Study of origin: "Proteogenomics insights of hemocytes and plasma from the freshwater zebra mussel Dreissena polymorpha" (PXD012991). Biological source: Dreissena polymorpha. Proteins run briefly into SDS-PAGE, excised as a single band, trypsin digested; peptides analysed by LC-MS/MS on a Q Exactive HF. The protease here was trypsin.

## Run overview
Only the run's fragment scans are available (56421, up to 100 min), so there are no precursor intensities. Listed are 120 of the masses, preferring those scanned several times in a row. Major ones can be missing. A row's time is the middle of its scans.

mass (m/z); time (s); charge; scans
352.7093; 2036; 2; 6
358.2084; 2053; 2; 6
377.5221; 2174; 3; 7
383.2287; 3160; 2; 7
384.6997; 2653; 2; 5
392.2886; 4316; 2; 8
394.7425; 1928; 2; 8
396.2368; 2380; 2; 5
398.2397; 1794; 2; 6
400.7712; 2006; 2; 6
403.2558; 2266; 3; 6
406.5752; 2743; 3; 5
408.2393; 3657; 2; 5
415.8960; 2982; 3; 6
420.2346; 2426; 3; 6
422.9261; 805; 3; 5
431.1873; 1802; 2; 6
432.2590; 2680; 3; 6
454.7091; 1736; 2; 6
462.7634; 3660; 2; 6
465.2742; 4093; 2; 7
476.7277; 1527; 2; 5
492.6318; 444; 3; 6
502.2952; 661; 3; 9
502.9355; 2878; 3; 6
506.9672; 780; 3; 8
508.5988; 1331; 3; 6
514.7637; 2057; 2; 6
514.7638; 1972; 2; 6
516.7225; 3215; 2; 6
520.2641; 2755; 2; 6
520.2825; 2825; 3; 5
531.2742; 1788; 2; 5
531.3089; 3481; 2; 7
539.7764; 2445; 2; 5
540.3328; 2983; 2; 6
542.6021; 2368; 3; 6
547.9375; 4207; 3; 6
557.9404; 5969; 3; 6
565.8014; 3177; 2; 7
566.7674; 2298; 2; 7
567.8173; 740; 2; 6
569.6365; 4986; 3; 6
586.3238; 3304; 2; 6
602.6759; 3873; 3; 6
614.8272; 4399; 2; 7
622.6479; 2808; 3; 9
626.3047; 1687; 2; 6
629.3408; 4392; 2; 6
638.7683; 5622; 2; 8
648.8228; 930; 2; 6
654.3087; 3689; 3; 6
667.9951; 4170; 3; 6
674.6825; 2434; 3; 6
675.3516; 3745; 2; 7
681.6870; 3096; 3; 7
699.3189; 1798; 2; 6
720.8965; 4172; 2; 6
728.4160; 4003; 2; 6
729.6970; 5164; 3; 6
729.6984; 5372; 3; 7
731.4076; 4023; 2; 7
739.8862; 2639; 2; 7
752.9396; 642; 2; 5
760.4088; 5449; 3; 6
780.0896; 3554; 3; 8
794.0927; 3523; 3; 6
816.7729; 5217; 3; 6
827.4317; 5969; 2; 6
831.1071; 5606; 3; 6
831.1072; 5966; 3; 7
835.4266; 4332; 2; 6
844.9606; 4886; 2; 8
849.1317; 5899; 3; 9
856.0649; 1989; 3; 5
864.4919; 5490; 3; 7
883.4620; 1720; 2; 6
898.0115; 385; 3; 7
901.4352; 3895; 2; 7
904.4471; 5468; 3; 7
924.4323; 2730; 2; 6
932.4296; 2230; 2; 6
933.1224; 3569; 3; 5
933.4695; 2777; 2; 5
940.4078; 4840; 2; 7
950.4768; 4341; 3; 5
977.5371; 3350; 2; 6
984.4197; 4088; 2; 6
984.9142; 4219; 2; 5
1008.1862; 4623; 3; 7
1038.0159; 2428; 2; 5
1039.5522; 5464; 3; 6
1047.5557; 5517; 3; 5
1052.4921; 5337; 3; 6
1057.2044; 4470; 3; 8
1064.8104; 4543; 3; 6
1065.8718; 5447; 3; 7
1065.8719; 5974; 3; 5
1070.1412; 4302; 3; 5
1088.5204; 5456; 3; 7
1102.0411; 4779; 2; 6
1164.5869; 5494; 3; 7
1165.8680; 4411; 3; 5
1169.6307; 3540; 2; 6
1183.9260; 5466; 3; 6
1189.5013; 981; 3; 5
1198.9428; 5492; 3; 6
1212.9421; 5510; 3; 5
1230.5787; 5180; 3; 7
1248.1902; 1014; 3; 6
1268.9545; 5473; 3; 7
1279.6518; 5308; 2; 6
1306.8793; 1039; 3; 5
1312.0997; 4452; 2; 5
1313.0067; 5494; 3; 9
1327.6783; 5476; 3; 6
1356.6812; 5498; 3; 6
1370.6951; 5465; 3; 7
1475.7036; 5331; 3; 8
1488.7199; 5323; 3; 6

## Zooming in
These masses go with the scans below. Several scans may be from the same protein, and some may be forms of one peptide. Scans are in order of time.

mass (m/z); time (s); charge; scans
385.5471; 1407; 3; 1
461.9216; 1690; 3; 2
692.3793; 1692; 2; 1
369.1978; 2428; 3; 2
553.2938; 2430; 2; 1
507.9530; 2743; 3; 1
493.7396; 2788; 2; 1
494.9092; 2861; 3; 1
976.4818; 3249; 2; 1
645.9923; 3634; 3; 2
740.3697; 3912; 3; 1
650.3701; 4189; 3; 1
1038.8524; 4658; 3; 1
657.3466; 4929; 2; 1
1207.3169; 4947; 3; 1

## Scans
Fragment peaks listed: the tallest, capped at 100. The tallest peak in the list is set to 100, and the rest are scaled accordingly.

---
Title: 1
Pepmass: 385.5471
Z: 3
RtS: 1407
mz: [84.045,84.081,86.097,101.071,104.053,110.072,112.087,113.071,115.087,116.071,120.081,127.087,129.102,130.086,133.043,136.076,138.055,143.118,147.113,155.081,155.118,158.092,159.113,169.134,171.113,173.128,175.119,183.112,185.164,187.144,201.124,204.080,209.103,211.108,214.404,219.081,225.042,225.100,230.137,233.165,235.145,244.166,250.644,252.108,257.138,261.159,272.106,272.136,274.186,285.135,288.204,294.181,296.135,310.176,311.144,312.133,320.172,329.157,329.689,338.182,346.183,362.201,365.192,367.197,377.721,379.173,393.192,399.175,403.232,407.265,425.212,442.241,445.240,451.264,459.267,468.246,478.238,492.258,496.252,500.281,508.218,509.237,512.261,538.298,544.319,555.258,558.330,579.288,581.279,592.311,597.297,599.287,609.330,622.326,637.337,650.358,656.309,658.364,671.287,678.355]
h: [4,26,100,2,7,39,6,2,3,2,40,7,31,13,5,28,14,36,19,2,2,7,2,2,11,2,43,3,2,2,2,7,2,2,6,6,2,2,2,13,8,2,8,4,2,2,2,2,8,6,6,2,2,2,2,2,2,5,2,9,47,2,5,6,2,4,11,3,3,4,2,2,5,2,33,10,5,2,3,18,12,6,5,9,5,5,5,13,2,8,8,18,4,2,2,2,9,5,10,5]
Likeliest peptide: SLHSATVIGNR (0.99)
Protein: Host cell factor Kelch-repeats domain-containing protein (DPMN_005634, A0A9D4MQ12)
Peak identities: {"L/I immonium": 86.097, "y3": 346.183, "y1": 175.119, "H immonium": 110.072, "y4": 459.267, "b6-H2O": 579.288, "b3": 338.182, "b6": 597.297, "y1-NH3": 158.092, "R-NH3 immonium": 112.087, "b7-H2O": 678.355, "y5": 558.330, "b5-H2O": 478.238, "y3-NH3": 329.157, "b5": 496.252, "b2-H2O": 183.112, "a2": 173.128, "b4": 425.212, "b3-H2O": 320.172, "y4-NH3": 442.241, "y2-NH3": 272.136, "b2": 201.124, "int. HSA": 296.135, "y4++": 230.137}

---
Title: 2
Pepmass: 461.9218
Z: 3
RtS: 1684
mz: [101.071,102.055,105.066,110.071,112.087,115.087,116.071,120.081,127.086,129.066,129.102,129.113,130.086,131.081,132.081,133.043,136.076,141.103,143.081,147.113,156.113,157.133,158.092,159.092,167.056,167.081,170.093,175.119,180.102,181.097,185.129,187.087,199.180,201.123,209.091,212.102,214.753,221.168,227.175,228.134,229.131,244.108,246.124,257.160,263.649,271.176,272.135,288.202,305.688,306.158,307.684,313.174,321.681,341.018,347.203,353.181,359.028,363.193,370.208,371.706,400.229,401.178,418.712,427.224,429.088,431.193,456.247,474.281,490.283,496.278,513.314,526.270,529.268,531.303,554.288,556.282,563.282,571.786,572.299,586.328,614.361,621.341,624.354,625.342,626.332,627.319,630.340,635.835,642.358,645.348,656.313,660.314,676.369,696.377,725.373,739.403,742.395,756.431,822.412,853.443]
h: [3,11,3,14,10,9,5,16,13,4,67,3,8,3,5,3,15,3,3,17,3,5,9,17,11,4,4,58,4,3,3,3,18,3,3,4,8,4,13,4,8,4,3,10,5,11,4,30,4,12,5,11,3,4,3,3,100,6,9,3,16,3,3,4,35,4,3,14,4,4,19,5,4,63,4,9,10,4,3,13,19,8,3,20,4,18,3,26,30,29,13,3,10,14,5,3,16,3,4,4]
Likeliest peptide: LKRDEPNGWIR (0.99)
Protein: Asl1-like glycosyl hydrolase catalytic domain-containing protein (DPMN_048443, A0A9D4DA12)
Peak identities: {"y4": 531.303, "y1": 175.119, "b5": 642.358, "y2": 288.202, "y5": 645.348, "y10++": 635.835, "a5": 614.361, "b4": 513.314, "y10-NH3++": 627.319, "W immonium": 159.092, "int. KRD": 400.229, "y6": 742.395, "y3": 474.281, "y2-NH3": 271.176, "E immonium": 102.055, "b4++": 257.160, "R-NH3 immonium": 112.087, "b6++": 370.208, "y1-NH3": 158.092, "y3-NH3++": 229.131, "y6-NH3++": 363.193, "y6-NH3": 725.373, "int. GW": 244.108, "b7": 853.443, "int. PN": 212.102, "int. KRDE": 529.268, "b7++": 427.224, "int. RD": 272.135, "y9++": 571.786, "y6++": 371.706, "b5++": 321.681, "b6": 739.403, "b7-NH3++": 418.712, "R immonium": 129.113, "int. RDE": 401.178, "p-NH3+++": 456.247}

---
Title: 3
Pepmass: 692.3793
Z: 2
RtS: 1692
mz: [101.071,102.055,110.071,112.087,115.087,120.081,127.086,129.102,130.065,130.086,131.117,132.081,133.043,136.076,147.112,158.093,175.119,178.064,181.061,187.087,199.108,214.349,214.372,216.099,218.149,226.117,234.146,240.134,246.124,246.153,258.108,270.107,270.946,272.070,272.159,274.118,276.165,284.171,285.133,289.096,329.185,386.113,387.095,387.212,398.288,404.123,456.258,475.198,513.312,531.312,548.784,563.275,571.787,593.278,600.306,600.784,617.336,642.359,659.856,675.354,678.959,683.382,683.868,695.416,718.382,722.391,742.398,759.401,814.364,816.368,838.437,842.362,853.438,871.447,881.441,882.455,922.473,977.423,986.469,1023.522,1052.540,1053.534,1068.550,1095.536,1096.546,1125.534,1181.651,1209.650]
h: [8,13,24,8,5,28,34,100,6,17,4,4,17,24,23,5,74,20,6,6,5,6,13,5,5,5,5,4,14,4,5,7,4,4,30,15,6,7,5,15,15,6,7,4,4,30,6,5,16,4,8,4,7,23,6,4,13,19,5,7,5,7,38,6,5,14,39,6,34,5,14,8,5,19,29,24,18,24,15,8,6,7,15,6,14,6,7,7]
The same neutral mass as scan 2, in a different charge state and at about the same time. Recurring here: that scan's b4, b5, b7, y1, y4, y6 and y9++.
Likeliest peptide: LKRDEPNGWIR (0.99)
Protein: Asl1-like glycosyl hydrolase catalytic domain-containing protein (DPMN_048443, A0A9D4DA12)
Peak identities: {"y1": 175.119, "y6": 742.398, "p-NH3++": 683.868, "b5": 642.359, "y7": 871.447, "b4": 513.312, "y8": 986.469, "b9": 1096.546, "b6-NH3": 722.391, "E immonium": 102.055, "R-NH3 immonium": 112.087, "b9++": 548.784, "p-H2O++": 683.382, "b10": 1209.650, "y9++": 571.787, "y9-NH3": 1125.534, "b7": 853.438, "y1-NH3": 158.093, "y9-NH3++": 563.275, "y4": 531.312, "b3": 398.288}

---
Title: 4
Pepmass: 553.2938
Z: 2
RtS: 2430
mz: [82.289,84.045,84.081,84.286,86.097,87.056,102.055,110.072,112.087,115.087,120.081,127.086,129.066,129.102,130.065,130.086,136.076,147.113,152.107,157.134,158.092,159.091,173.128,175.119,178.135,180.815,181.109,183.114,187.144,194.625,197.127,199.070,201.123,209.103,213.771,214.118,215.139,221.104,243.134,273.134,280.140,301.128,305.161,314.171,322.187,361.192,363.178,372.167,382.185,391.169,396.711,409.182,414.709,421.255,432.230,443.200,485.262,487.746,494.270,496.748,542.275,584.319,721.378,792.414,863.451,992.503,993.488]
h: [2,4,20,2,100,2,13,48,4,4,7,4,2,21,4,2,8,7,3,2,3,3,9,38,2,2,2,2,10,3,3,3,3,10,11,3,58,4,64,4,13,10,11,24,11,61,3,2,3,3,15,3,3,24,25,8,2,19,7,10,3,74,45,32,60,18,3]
Likeliest peptide: LEAAHYVFR (0.99)
Protein: Asl1-like glycosyl hydrolase catalytic domain-containing protein (DPMN_048443, A0A9D4DA12)
Peak identities: {"L/I immonium": 86.097, "y4": 584.319, "b2": 243.134, "y5++": 361.192, "y7": 863.451, "a2": 215.139, "H immonium": 110.072, "y5": 721.378, "y1": 175.119, "y6": 792.414, "y7++": 432.230, "b3": 314.171, "y3": 421.255, "y8-H2O++": 487.746, "y8": 992.503, "y6++": 396.711, "E immonium": 102.055, "int. AAH": 280.140, "y2": 322.187, "y2-NH3": 305.161, "int. AH": 209.103, "int. HY": 301.128, "y8++": 496.748, "int. AAHY": 443.200, "Y immonium": 136.076, "F immonium": 120.081, "E-H2O immonium": 84.045, "R-NH3 immonium": 112.087, "int. HY-CO": 273.134, "int. EAAH": 409.182, "y1-NH3": 158.092, "int. AHY": 372.167, "int. AH-CO": 181.109}

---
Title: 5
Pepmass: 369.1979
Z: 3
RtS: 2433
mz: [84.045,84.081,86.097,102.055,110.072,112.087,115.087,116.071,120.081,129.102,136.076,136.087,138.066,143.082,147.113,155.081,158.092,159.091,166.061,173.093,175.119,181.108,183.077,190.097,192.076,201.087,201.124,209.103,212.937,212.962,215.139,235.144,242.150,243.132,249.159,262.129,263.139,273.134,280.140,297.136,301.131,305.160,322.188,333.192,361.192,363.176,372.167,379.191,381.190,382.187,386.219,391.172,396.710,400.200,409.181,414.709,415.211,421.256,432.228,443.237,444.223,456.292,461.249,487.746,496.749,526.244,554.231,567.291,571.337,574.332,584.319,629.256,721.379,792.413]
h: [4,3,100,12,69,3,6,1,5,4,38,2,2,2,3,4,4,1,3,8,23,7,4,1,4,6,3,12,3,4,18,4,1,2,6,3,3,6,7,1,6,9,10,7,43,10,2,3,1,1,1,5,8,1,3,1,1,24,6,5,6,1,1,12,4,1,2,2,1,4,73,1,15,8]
Same neutral mass as scan 4, at another charge and at about the same time. Shared peaks include that scan's y3, y4, y5, y5++, y6, y6++, y7++ and y8++.
Likeliest peptide: LEAAHYVFR (0.99)
Protein: Asl1-like glycosyl hydrolase catalytic domain-containing protein (DPMN_048443, A0A9D4DA12)
Peak identities: {"L/I immonium": 86.097, "y4": 584.319, "H immonium": 110.072, "y5++": 361.192, "Y immonium": 136.076, "y3": 421.256, "y1": 175.119, "a2": 215.139, "y5": 721.379, "y8-H2O++": 487.746, "int. AH": 209.103, "E immonium": 102.055, "y2": 322.188, "y2-NH3": 305.160, "y6++": 396.710, "int. EA-CO": 173.093, "y6": 792.413, "int. AH-CO": 181.108, "int. AAH": 280.140, "int. AA-CO": 115.087, "int. HY-CO": 273.134, "int. EA": 201.087, "int. HY": 301.131, "y7++": 432.228, "F immonium": 120.081, "int. EA-H2O": 183.077, "y8++": 496.749, "y1-NH3": 158.092, "int. YV-CO": 235.144, "E-H2O immonium": 84.045, "R-NH3 immonium": 112.087, "int. YV": 263.139, "int. EAAH": 409.181, "b2": 243.132, "int. AHY": 372.167, "int. AA": 143.082, "y4-NH3": 567.291, "int. HYV": 400.200}

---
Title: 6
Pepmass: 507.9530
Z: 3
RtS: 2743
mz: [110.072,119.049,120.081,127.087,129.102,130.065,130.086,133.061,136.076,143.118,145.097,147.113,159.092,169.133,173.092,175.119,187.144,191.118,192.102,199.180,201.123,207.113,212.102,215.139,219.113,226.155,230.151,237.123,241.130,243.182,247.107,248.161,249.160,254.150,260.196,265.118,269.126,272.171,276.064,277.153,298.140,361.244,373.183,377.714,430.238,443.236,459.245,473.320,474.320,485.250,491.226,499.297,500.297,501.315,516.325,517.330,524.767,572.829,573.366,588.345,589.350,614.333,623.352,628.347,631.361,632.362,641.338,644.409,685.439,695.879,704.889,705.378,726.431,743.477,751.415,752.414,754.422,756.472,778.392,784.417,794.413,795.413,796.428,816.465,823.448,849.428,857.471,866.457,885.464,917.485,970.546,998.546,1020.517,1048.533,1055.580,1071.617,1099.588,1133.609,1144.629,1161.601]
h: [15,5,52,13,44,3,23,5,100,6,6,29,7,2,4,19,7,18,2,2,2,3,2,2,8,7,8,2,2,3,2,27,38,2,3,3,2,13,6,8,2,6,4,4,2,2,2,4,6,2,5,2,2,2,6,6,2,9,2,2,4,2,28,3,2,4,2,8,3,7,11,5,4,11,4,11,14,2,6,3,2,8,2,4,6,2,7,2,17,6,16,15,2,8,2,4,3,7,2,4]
Likeliest peptide: IYTATRPNLMLTK (0.95)
Protein: Succinate--CoA ligase [ADP/GDP-forming] subunit alpha, mitochondrial (DPMN_165369, A0A9D4IWB7)
Peak identities: {"Y immonium": 136.076, "y1-H2O": 129.102, "a2": 249.160, "y1": 147.113, "y11++": 623.352, "y2": 248.161, "y1-NH3": 130.086, "y12++": 704.889, "y10++": 572.829, "y2-H2O": 230.151, "b2": 277.153, "y12-H2O++": 695.879, "a10": 1133.609, "y3": 361.244, "b8": 917.485, "y7": 816.465, "b10": 1161.601, "y5-NH3": 588.345, "b8++": 459.245, "int. TATR": 430.238}

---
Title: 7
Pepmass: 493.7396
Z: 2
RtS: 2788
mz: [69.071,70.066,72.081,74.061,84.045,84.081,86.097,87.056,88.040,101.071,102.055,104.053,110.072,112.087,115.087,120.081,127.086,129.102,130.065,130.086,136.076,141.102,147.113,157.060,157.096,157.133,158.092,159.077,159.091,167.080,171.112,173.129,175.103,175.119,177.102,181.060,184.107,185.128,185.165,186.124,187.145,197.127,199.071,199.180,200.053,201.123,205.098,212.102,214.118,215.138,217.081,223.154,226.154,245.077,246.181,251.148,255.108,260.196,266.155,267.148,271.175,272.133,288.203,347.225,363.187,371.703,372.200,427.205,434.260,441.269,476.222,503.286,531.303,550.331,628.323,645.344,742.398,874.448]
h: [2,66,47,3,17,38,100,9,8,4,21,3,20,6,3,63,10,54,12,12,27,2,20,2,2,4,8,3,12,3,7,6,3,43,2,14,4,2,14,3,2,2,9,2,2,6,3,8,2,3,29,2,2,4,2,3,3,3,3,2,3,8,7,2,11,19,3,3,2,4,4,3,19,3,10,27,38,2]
Compared with scan 2, the neutral mass is about 397.28 Da lighter. Shared peaks include scan 2's y1, y2, y4, y5, y6 and y6++. Shifted by that mass: scan 2's b5 to 245.077 (b2 here).
Likeliest peptide: DEPNGWIR (0.70)
Protein: Asl1-like glycosyl hydrolase catalytic domain-containing protein (DPMN_048443, A0A9D4DA12), if the peptide is right
Peak identities: {"L/I immonium": 86.097, "P immonium": 70.066, "y1": 175.119, "y6": 742.398, "a2": 217.081, "y5": 645.344, "E immonium": 102.055, "y4": 531.303, "y6++": 371.703, "E-H2O immonium": 84.045, "W immonium": 159.091, "y6-NH3++": 363.187, "y5-NH3": 628.323, "N immonium": 87.056, "y1-NH3": 158.092, "a1": 88.040, "int. PN": 212.102, "y2": 288.203, "R-NH3 immonium": 112.087, "int. PN-CO": 184.107, "b2": 245.077, "y2-NH3": 271.175, "y4++": 266.155}

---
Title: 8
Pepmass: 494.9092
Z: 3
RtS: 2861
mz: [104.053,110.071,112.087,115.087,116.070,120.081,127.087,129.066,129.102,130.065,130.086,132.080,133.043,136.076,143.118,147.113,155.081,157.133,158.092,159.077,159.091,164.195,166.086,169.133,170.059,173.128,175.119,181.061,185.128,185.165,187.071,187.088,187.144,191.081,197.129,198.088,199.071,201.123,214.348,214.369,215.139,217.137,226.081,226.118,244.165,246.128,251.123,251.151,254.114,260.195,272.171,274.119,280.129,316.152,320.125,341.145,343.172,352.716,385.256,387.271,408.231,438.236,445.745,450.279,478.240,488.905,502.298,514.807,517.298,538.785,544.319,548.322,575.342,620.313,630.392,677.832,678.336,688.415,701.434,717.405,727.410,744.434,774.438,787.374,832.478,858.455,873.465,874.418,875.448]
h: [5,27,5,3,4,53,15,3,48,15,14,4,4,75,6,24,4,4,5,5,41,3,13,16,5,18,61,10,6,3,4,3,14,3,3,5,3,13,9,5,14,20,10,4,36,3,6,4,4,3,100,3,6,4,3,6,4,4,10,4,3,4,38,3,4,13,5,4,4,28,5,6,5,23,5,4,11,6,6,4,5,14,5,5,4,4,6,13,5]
Likeliest peptide: QDYWGERYPIR (0.99)
Protein: non-specific serine/threonine protein kinase (DPMN_027038, A0A9D4LWA3)
Peak identities: {"Y immonium": 136.076, "y1": 175.119, "W immonium": 159.091, "y7++": 445.745, "y8++": 538.785, "y9++": 620.313, "p-H2O+++": 488.905, "y3": 385.256, "b2-H2O": 226.081, "y4": 548.322, "y7-NH3": 873.465, "R-NH3 immonium": 112.087, "y1-NH3": 158.092, "y10++": 677.832, "int. GER": 343.172, "y5++": 352.716, "y6-H2O++": 408.231}

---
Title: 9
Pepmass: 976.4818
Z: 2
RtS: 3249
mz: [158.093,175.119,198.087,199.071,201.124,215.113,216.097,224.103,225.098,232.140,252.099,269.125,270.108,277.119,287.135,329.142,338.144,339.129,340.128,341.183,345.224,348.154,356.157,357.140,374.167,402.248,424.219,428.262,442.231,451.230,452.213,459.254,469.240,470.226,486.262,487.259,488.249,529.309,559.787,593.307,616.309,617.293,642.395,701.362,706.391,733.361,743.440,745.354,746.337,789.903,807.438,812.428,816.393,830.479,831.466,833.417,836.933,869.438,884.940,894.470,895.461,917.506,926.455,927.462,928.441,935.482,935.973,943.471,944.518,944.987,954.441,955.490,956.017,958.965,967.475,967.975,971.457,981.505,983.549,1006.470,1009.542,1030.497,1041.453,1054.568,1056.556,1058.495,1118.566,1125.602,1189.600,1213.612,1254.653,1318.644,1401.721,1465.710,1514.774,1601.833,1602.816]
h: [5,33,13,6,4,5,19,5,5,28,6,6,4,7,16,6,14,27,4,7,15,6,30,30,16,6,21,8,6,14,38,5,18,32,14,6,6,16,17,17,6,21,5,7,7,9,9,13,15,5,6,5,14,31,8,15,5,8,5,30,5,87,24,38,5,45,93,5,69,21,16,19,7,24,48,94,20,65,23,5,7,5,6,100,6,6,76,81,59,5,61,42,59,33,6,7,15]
Likeliest peptide: QSASLFEAHSSTLTM[Oxidation]IGR (0.99)
Protein: Asl1-like glycosyl hydrolase catalytic domain-containing protein (DPMN_048443, A0A9D4DA12)
Peak identities: {"y10-CH4SO": 1054.568, "p-NH3++": 967.975, "y9-CH4SO": 917.506, "y11-CH4SO": 1125.602, "y10": 1118.566, "y9": 981.505, "y13-CH4SO": 1401.721, "y11": 1189.600, "p-H2O++": 967.475, "y12": 1318.644, "y13": 1465.710, "y1": 175.119, "b5-NH3": 470.226, "y8": 894.470, "b4-H2O": 356.157, "b4-NH3": 357.140, "y2": 232.140, "b6-NH3": 617.293, "b9": 971.457, "b2": 216.097, "b5-H2O": 469.240, "y10++": 559.787, "y5": 593.307, "b9-NH3": 954.441, "b3": 287.135, "y5-CH4SO": 529.309, "b4": 374.167, "b7-NH3": 746.337, "y3": 345.224, "y15++": 833.417, "b8-H2O": 816.393, "int. EAH": 338.144, "b2-H2O": 198.087, "b7-H2O": 745.354, "y7-CH4SO": 743.440, "y13++": 733.361, "y4-CH4SO": 428.262, "y13-CH4SO++": 701.362, "int. FE": 277.119, "y15-CH4SO": 1601.833, "y6": 706.391, "int. FEA": 348.154, "b6-H2O": 616.309, "b3-H2O": 269.125, "y7": 807.438, "b2-NH3": 199.071, "b10": 1058.495, "y14++": 789.903, "y6-CH4SO": 642.395, "a10": 1030.497, "int. HS": 225.098, "y2-NH3": 215.113, "y1-NH3": 158.093, "b3-NH3": 270.108, "int. SL": 201.124}

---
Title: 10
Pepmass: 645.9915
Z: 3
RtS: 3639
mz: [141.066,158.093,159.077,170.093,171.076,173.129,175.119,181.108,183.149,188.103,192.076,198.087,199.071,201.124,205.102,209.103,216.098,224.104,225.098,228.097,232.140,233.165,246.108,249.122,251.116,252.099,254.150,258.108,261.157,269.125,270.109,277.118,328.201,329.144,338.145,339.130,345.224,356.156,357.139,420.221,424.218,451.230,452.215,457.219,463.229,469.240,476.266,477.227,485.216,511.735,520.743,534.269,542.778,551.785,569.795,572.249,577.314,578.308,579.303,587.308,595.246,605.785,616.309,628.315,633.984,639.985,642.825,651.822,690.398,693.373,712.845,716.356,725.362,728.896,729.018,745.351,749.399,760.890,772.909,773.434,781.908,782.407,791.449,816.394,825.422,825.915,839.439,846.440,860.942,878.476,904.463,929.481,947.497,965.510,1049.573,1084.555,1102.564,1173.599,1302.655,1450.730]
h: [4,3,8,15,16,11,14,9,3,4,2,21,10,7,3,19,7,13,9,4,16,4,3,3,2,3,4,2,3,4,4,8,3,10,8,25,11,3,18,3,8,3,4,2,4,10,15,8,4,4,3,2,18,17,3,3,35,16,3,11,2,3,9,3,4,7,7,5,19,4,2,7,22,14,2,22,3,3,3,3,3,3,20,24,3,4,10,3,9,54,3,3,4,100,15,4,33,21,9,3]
Against scan 9, the neutral mass is about 16.00 Da lighter. Recurring here: scan 9's b2, y1, y2 and y3. Moved by the same mass: that scan's y5 to 577.314, y6 to 690.398, y7 to 791.449, y8 to 878.476, y9 to 965.510.
Likeliest peptide: QSASLFEAHSSTLTMIGR (0.99)
Protein: Asl1-like glycosyl hydrolase catalytic domain-containing protein (DPMN_048443, A0A9D4DA12)
Peak identities: {"y9": 965.510, "y8": 878.476, "y5": 577.314, "y10": 1102.564, "b8-H2O": 816.394, "y13++": 725.362, "b7-H2O": 745.351, "y11": 1173.599, "b2-H2O": 198.087, "y7": 791.449, "int. AH": 209.103, "y6": 690.398, "y10-H2O++": 542.778, "b4-NH3": 357.139, "y10++": 551.785, "y2": 232.140, "y11-H2O++": 578.308, "y4": 476.266, "y1": 175.119, "y11++": 587.308, "y3": 345.224, "int. SL-CO": 173.129, "b2-NH3": 199.071, "b5-H2O": 469.240, "y12": 1302.655, "int. AH-CO": 181.108, "b6-H2O": 616.309, "y16++": 860.942, "int. HS": 225.098, "int. FE": 277.118, "b9-H2O++": 477.227, "int. SA": 159.077, "int. EAH": 338.145, "p-H2O+++": 639.985, "y13-H2O++": 716.356, "b2": 216.098, "y12-H2O++": 642.825, "int. SL": 201.124, "y12++": 651.822, "y9-H2O": 947.497, "a2": 188.103, "b3-NH3": 270.109, "int. SA-H2O": 141.066, "b3-H2O": 269.125, "int. FEAH": 485.216, "y10-H2O": 1084.555, "int. SAS-H2O": 228.097, "b4-H2O": 356.156, "y17++": 904.463, "y14++ isotope": 782.407, "y14-H2O++": 772.909, "b10-H2O++": 520.743, "y15++": 825.422, "int. SAS": 246.108, "y1-NH3": 158.093, "y14++": 781.908, "y7-H2O": 773.434, "y3-NH3": 328.201, "int. FE-CO": 249.122}

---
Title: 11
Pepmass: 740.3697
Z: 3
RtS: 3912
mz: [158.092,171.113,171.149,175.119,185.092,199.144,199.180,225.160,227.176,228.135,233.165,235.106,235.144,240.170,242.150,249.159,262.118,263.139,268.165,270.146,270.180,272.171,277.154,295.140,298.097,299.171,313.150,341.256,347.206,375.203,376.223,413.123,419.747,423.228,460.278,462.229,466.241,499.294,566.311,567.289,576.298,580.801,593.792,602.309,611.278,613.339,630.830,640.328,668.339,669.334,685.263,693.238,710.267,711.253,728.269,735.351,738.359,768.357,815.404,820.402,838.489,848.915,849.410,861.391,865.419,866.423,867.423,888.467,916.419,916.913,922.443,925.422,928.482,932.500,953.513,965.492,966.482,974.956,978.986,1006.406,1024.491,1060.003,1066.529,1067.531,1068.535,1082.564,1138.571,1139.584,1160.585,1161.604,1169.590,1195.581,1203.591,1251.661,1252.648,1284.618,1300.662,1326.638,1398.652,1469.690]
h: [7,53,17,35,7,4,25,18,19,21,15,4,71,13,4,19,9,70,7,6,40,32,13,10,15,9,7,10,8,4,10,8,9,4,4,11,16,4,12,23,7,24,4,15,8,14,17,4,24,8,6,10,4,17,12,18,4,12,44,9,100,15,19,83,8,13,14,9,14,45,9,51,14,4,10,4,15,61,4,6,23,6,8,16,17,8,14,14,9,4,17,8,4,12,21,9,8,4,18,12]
Likeliest peptide: VYLFGGLANDSEDPKNNIPR (0.90)
Protein: Host cell factor Kelch-repeats domain-containing protein (DPMN_005634, A0A9D4MQ12)
Peak identities: {"y7": 838.489, "a2": 235.144, "b2": 263.139, "y1": 175.119, "y2": 272.171, "int. GGL": 228.135, "y16++ isotope": 849.410, "y12": 1398.652, "y13++": 735.351, "y10": 1169.590, "y16++": 848.915, "y5": 613.339, "y13": 1469.690, "y8": 953.513, "b3": 376.223, "y15++": 820.402, "y17++": 922.443, "y11": 1284.618, "y7++": 419.747, "int. FGG": 262.118, "int. LAN": 299.171, "y9": 1082.564, "y1-NH3": 158.092, "y10-H2O++": 576.298, "y18++": 978.986, "int. LFGG": 375.203, "int. GLA": 242.150, "y4": 499.294}

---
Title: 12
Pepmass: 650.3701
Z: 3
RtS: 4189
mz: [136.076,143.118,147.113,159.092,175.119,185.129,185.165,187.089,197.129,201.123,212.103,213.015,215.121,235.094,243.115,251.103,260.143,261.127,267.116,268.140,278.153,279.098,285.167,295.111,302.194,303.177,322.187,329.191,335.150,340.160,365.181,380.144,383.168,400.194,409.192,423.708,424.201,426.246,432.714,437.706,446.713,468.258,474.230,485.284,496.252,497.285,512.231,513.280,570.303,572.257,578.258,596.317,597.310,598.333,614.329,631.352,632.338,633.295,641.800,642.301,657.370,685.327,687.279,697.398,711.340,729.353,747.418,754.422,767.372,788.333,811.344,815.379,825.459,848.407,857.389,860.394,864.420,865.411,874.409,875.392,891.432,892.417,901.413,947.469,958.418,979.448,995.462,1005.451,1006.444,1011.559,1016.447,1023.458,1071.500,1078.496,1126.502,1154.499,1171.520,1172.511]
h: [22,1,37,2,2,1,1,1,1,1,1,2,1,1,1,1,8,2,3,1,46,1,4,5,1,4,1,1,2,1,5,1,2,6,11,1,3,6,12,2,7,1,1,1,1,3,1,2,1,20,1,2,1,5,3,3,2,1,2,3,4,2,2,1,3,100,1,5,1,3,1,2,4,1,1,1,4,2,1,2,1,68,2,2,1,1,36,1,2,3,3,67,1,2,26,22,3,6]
Likeliest peptide: GPNAKPVISFIAGVTAPPGR (0.90)
Protein: Succinate--CoA ligase [ADP/GDP-forming] subunit alpha, mitochondrial (DPMN_165369, A0A9D4IWB7)
Peak identities: {"y4": 426.246, "y8": 754.422, "y6": 598.333, "y9": 825.459, "b10": 1011.559, "y5": 497.285, "y1": 175.119, "b5": 468.258, "b4": 340.160, "y3": 329.191, "y7": 697.398}

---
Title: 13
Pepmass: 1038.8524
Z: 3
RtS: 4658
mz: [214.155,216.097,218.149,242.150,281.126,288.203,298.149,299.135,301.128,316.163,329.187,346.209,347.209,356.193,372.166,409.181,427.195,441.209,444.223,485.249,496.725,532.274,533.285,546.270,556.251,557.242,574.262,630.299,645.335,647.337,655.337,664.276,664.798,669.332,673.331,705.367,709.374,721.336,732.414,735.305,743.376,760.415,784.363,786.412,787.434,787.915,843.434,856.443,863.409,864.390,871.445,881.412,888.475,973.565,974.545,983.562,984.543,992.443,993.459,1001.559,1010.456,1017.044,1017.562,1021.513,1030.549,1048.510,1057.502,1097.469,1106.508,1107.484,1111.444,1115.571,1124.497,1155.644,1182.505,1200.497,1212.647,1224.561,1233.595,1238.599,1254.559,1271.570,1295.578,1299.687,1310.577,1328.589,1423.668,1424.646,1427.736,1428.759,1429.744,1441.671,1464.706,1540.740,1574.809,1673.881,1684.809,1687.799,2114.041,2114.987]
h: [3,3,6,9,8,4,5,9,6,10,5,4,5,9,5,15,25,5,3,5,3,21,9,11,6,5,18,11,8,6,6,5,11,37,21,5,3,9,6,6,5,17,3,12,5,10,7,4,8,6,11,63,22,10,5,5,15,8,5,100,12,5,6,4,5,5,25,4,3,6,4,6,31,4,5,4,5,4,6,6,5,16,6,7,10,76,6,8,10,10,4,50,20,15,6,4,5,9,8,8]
Likeliest peptide: KFAWNIQIPGGSQFVLGFNEPDHGEQAK (0.99)
Protein: Asl1-like glycosyl hydrolase catalytic domain-containing protein (DPMN_048443, A0A9D4DA12)
Peak identities: {"b8": 1001.559, "y12": 1328.589, "y8": 881.412, "y13": 1441.671, "y6": 669.332, "y10": 1124.497, "int. PGGSQ": 427.195, "y20++": 1057.502, "b7": 888.475, "y5": 532.274, "int. PGGSQF": 574.262, "b6": 760.415, "y11": 1271.570, "b8-NH3": 984.543, "y14": 1540.740, "y9": 1010.456, "b5-NH3": 630.299, "y12++": 664.798, "b7-NH3": 871.445, "b13": 1427.736, "y12-H2O": 1310.577, "a8": 973.565, "b14++": 787.915, "y15": 1687.799, "int. PGGS": 299.135, "b4": 533.285, "y13++": 721.336, "int. IQ": 242.150, "int. NIQ": 356.193, "y9-H2O": 992.443, "y8-H2O": 863.409, "y13-NH3": 1424.646, "b12": 1299.687, "y2": 218.149, "b5": 647.337, "y10-NH3": 1107.484, "int. WN": 301.128, "y13-H2O": 1423.668, "y8-NH3": 864.390, "b14": 1574.809, "int. AWN": 372.166, "b3": 347.209, "y3-NH3": 329.187, "b13-H2O++": 705.367, "int. AWNI": 485.249, "y20-H2O++": 1048.510, "y8++": 441.209, "b11": 1212.647, "y3": 346.209, "b15": 1673.881, "b10": 1155.644, "int. IQ-CO": 214.155, "y9-H2O++": 496.725, "y7": 784.363, "int. SQ": 216.097}

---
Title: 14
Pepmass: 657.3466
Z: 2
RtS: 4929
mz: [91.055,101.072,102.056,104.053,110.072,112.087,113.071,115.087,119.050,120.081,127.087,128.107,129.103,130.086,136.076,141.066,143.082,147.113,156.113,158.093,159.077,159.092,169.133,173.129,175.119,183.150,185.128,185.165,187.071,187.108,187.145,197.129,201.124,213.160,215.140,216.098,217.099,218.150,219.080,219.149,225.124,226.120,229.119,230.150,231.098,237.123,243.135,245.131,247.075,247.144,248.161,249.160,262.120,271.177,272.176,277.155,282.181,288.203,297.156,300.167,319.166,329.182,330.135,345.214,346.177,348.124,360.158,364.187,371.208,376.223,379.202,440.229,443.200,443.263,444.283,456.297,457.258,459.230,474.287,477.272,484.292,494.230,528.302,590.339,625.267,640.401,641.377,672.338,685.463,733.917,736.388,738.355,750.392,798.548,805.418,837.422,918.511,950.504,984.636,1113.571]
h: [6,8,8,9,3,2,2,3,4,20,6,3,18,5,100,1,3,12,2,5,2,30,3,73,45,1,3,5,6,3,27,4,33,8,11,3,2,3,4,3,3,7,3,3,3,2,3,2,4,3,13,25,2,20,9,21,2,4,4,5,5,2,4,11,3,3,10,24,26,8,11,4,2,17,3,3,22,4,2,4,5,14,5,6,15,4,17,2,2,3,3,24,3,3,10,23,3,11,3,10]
Likeliest peptide: SIYLVLMDMTK (0.85); SIYLVIMDMTK (0.10)
Protein: non-specific serine/threonine protein kinase (DPMN_027038, A0A9D4LWA3)
Peak identities (top candidate): {"Y immonium": 136.076, "a2": 173.129, "b2": 201.124, "int. IY-CO": 249.160, "y6": 738.355, "b3": 364.187, "y7": 837.422, "int. IY": 277.155, "y1-H2O": 129.103, "y5": 625.267, "y4": 494.230, "y2": 248.161, "y1": 147.113, "y3": 379.202, "y8": 950.504, "int. LMD": 360.158, "y9": 1113.571, "M immonium": 104.053, "int. YLV": 376.223, "int. LV": 213.160, "y1-NH3": 130.086, "int. LV-CO": 185.165, "int. MD-CO": 219.080, "int. VLMD": 459.230, "int. MD": 247.075, "b4": 477.272, "b3-H2O": 346.177, "int. DMT": 348.124, "y2-H2O": 230.150, "int. LM": 245.131}

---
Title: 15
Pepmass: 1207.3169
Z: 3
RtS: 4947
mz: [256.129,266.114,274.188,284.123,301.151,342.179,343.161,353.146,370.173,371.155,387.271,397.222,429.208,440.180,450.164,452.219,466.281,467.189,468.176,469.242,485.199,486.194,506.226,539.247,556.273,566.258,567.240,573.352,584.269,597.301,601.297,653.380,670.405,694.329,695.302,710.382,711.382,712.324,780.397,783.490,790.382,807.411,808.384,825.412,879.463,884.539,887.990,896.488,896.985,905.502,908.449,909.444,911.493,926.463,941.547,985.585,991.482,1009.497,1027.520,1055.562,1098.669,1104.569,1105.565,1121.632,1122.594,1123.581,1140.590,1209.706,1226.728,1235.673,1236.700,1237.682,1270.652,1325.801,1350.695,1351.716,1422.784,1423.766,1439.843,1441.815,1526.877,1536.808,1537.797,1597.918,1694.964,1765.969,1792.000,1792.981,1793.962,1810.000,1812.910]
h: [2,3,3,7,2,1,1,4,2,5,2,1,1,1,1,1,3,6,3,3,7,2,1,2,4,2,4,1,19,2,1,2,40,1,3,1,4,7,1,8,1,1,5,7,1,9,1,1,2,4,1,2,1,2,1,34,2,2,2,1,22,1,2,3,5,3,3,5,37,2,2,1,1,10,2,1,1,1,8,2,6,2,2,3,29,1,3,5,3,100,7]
Likeliest peptide: YLNDIVILELKPNSNNLQWDNPLTVGTSPPPR picked at isotope +2 (0.65); YLNDIVILELKPNSNN[Deamidated]LQWDNPLTVGTSPPPR picked at isotope +1 (0.05); YLNDIVILELKPNSN[Deamidated]NLQWDNPLTVGTSPPPR picked at isotope +1 (0.05)
Protein: Host cell factor Kelch-repeats domain-containing protein (DPMN_005634, A0A9D4MQ12), if the peptide is right
Peak identities (top candidate): {"y7": 711.382, "y11": 1121.632, "y4": 466.281, "y13": 1350.695, "y12": 1235.673, "y14": 1536.808, "b4": 506.226, "b5-H2O": 601.297, "y9": 911.493, "b9-H2O": 1055.562}

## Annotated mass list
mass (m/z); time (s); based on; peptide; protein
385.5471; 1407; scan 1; SLHSATVIGNR; Host cell factor Kelch-repeats domain-containing protein (A0A9D4MQ12)
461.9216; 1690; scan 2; LKRDEPNGWIR; Asl1-like glycosyl hydrolase catalytic domain-containing protein (A0A9D4DA12)
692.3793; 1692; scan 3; LKRDEPNGWIR; Asl1-like glycosyl hydrolase catalytic domain-containing protein (A0A9D4DA12)
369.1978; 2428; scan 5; LEAAHYVFR; Asl1-like glycosyl hydrolase catalytic domain-containing protein (A0A9D4DA12)
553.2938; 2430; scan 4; LEAAHYVFR; Asl1-like glycosyl hydrolase catalytic domain-containing protein (A0A9D4DA12)
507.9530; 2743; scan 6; IYTATRPNLMLTK; Succinate--CoA ligase [ADP/GDP-forming] subunit alpha, mitochondrial (A0A9D4IWB7)
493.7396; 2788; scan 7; DEPNGWIR (uncertain); Asl1-like glycosyl hydrolase catalytic domain-containing protein (A0A9D4DA12), if the peptide is right
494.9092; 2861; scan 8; QDYWGERYPIR; non-specific serine/threonine protein kinase (A0A9D4LWA3)
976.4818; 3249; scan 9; QSASLFEAHSSTLTM[Oxidation]IGR; Asl1-like glycosyl hydrolase catalytic domain-containing protein (A0A9D4DA12)
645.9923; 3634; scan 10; QSASLFEAHSSTLTMIGR; Asl1-like glycosyl hydrolase catalytic domain-containing protein (A0A9D4DA12)
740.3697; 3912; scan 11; VYLFGGLANDSEDPKNNIPR; Host cell factor Kelch-repeats domain-containing protein (A0A9D4MQ12)
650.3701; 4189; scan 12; GPNAKPVISFIAGVTAPPGR; Succinate--CoA ligase [ADP/GDP-forming] subunit alpha, mitochondrial (A0A9D4IWB7)
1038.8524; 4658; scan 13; KFAWNIQIPGGSQFVLGFNEPDHGEQAK; Asl1-like glycosyl hydrolase catalytic domain-containing protein (A0A9D4DA12)
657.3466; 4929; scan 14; SIYLVLMDMTK; non-specific serine/threonine protein kinase (A0A9D4LWA3)
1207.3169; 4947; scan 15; YLNDIVILELKPNSNNLQWDNPLTVGTSPPPR picked at isotope +2 (uncertain); Host cell factor Kelch-repeats domain-containing protein (A0A9D4MQ12), if the peptide is right

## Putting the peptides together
- Scans 1 and 11: 2 peptides of Host cell factor Kelch-repeats domain-containing protein (DPMN_005634, A0A9D4MQ12). These scans cover residues 138-157 and 245-255 of its 571 residues. Scan 15 may belong here too.
- Scans 2, 3, 4, 5, 9, 10 and 13: 4 peptides of Asl1-like glycosyl hydrolase catalytic domain-containing protein (DPMN_048443, A0A9D4DA12). These scans cover residues 77-104, 208-216 and 224-252 of its 257 residues. Scan 7 may belong here too.
- Scans 6 and 12: 2 peptides of Succinate--CoA ligase [ADP/GDP-forming] subunit alpha, mitochondrial (DPMN_165369, A0A9D4IWB7). These scans cover residues 21-33 and 255-274 of its 325 residues.
- Scans 8 and 14: 2 peptides of non-specific serine/threonine protein kinase (DPMN_027038, A0A9D4LWA3). These scans cover residues 333-343 and 467-477 of its 942 residues.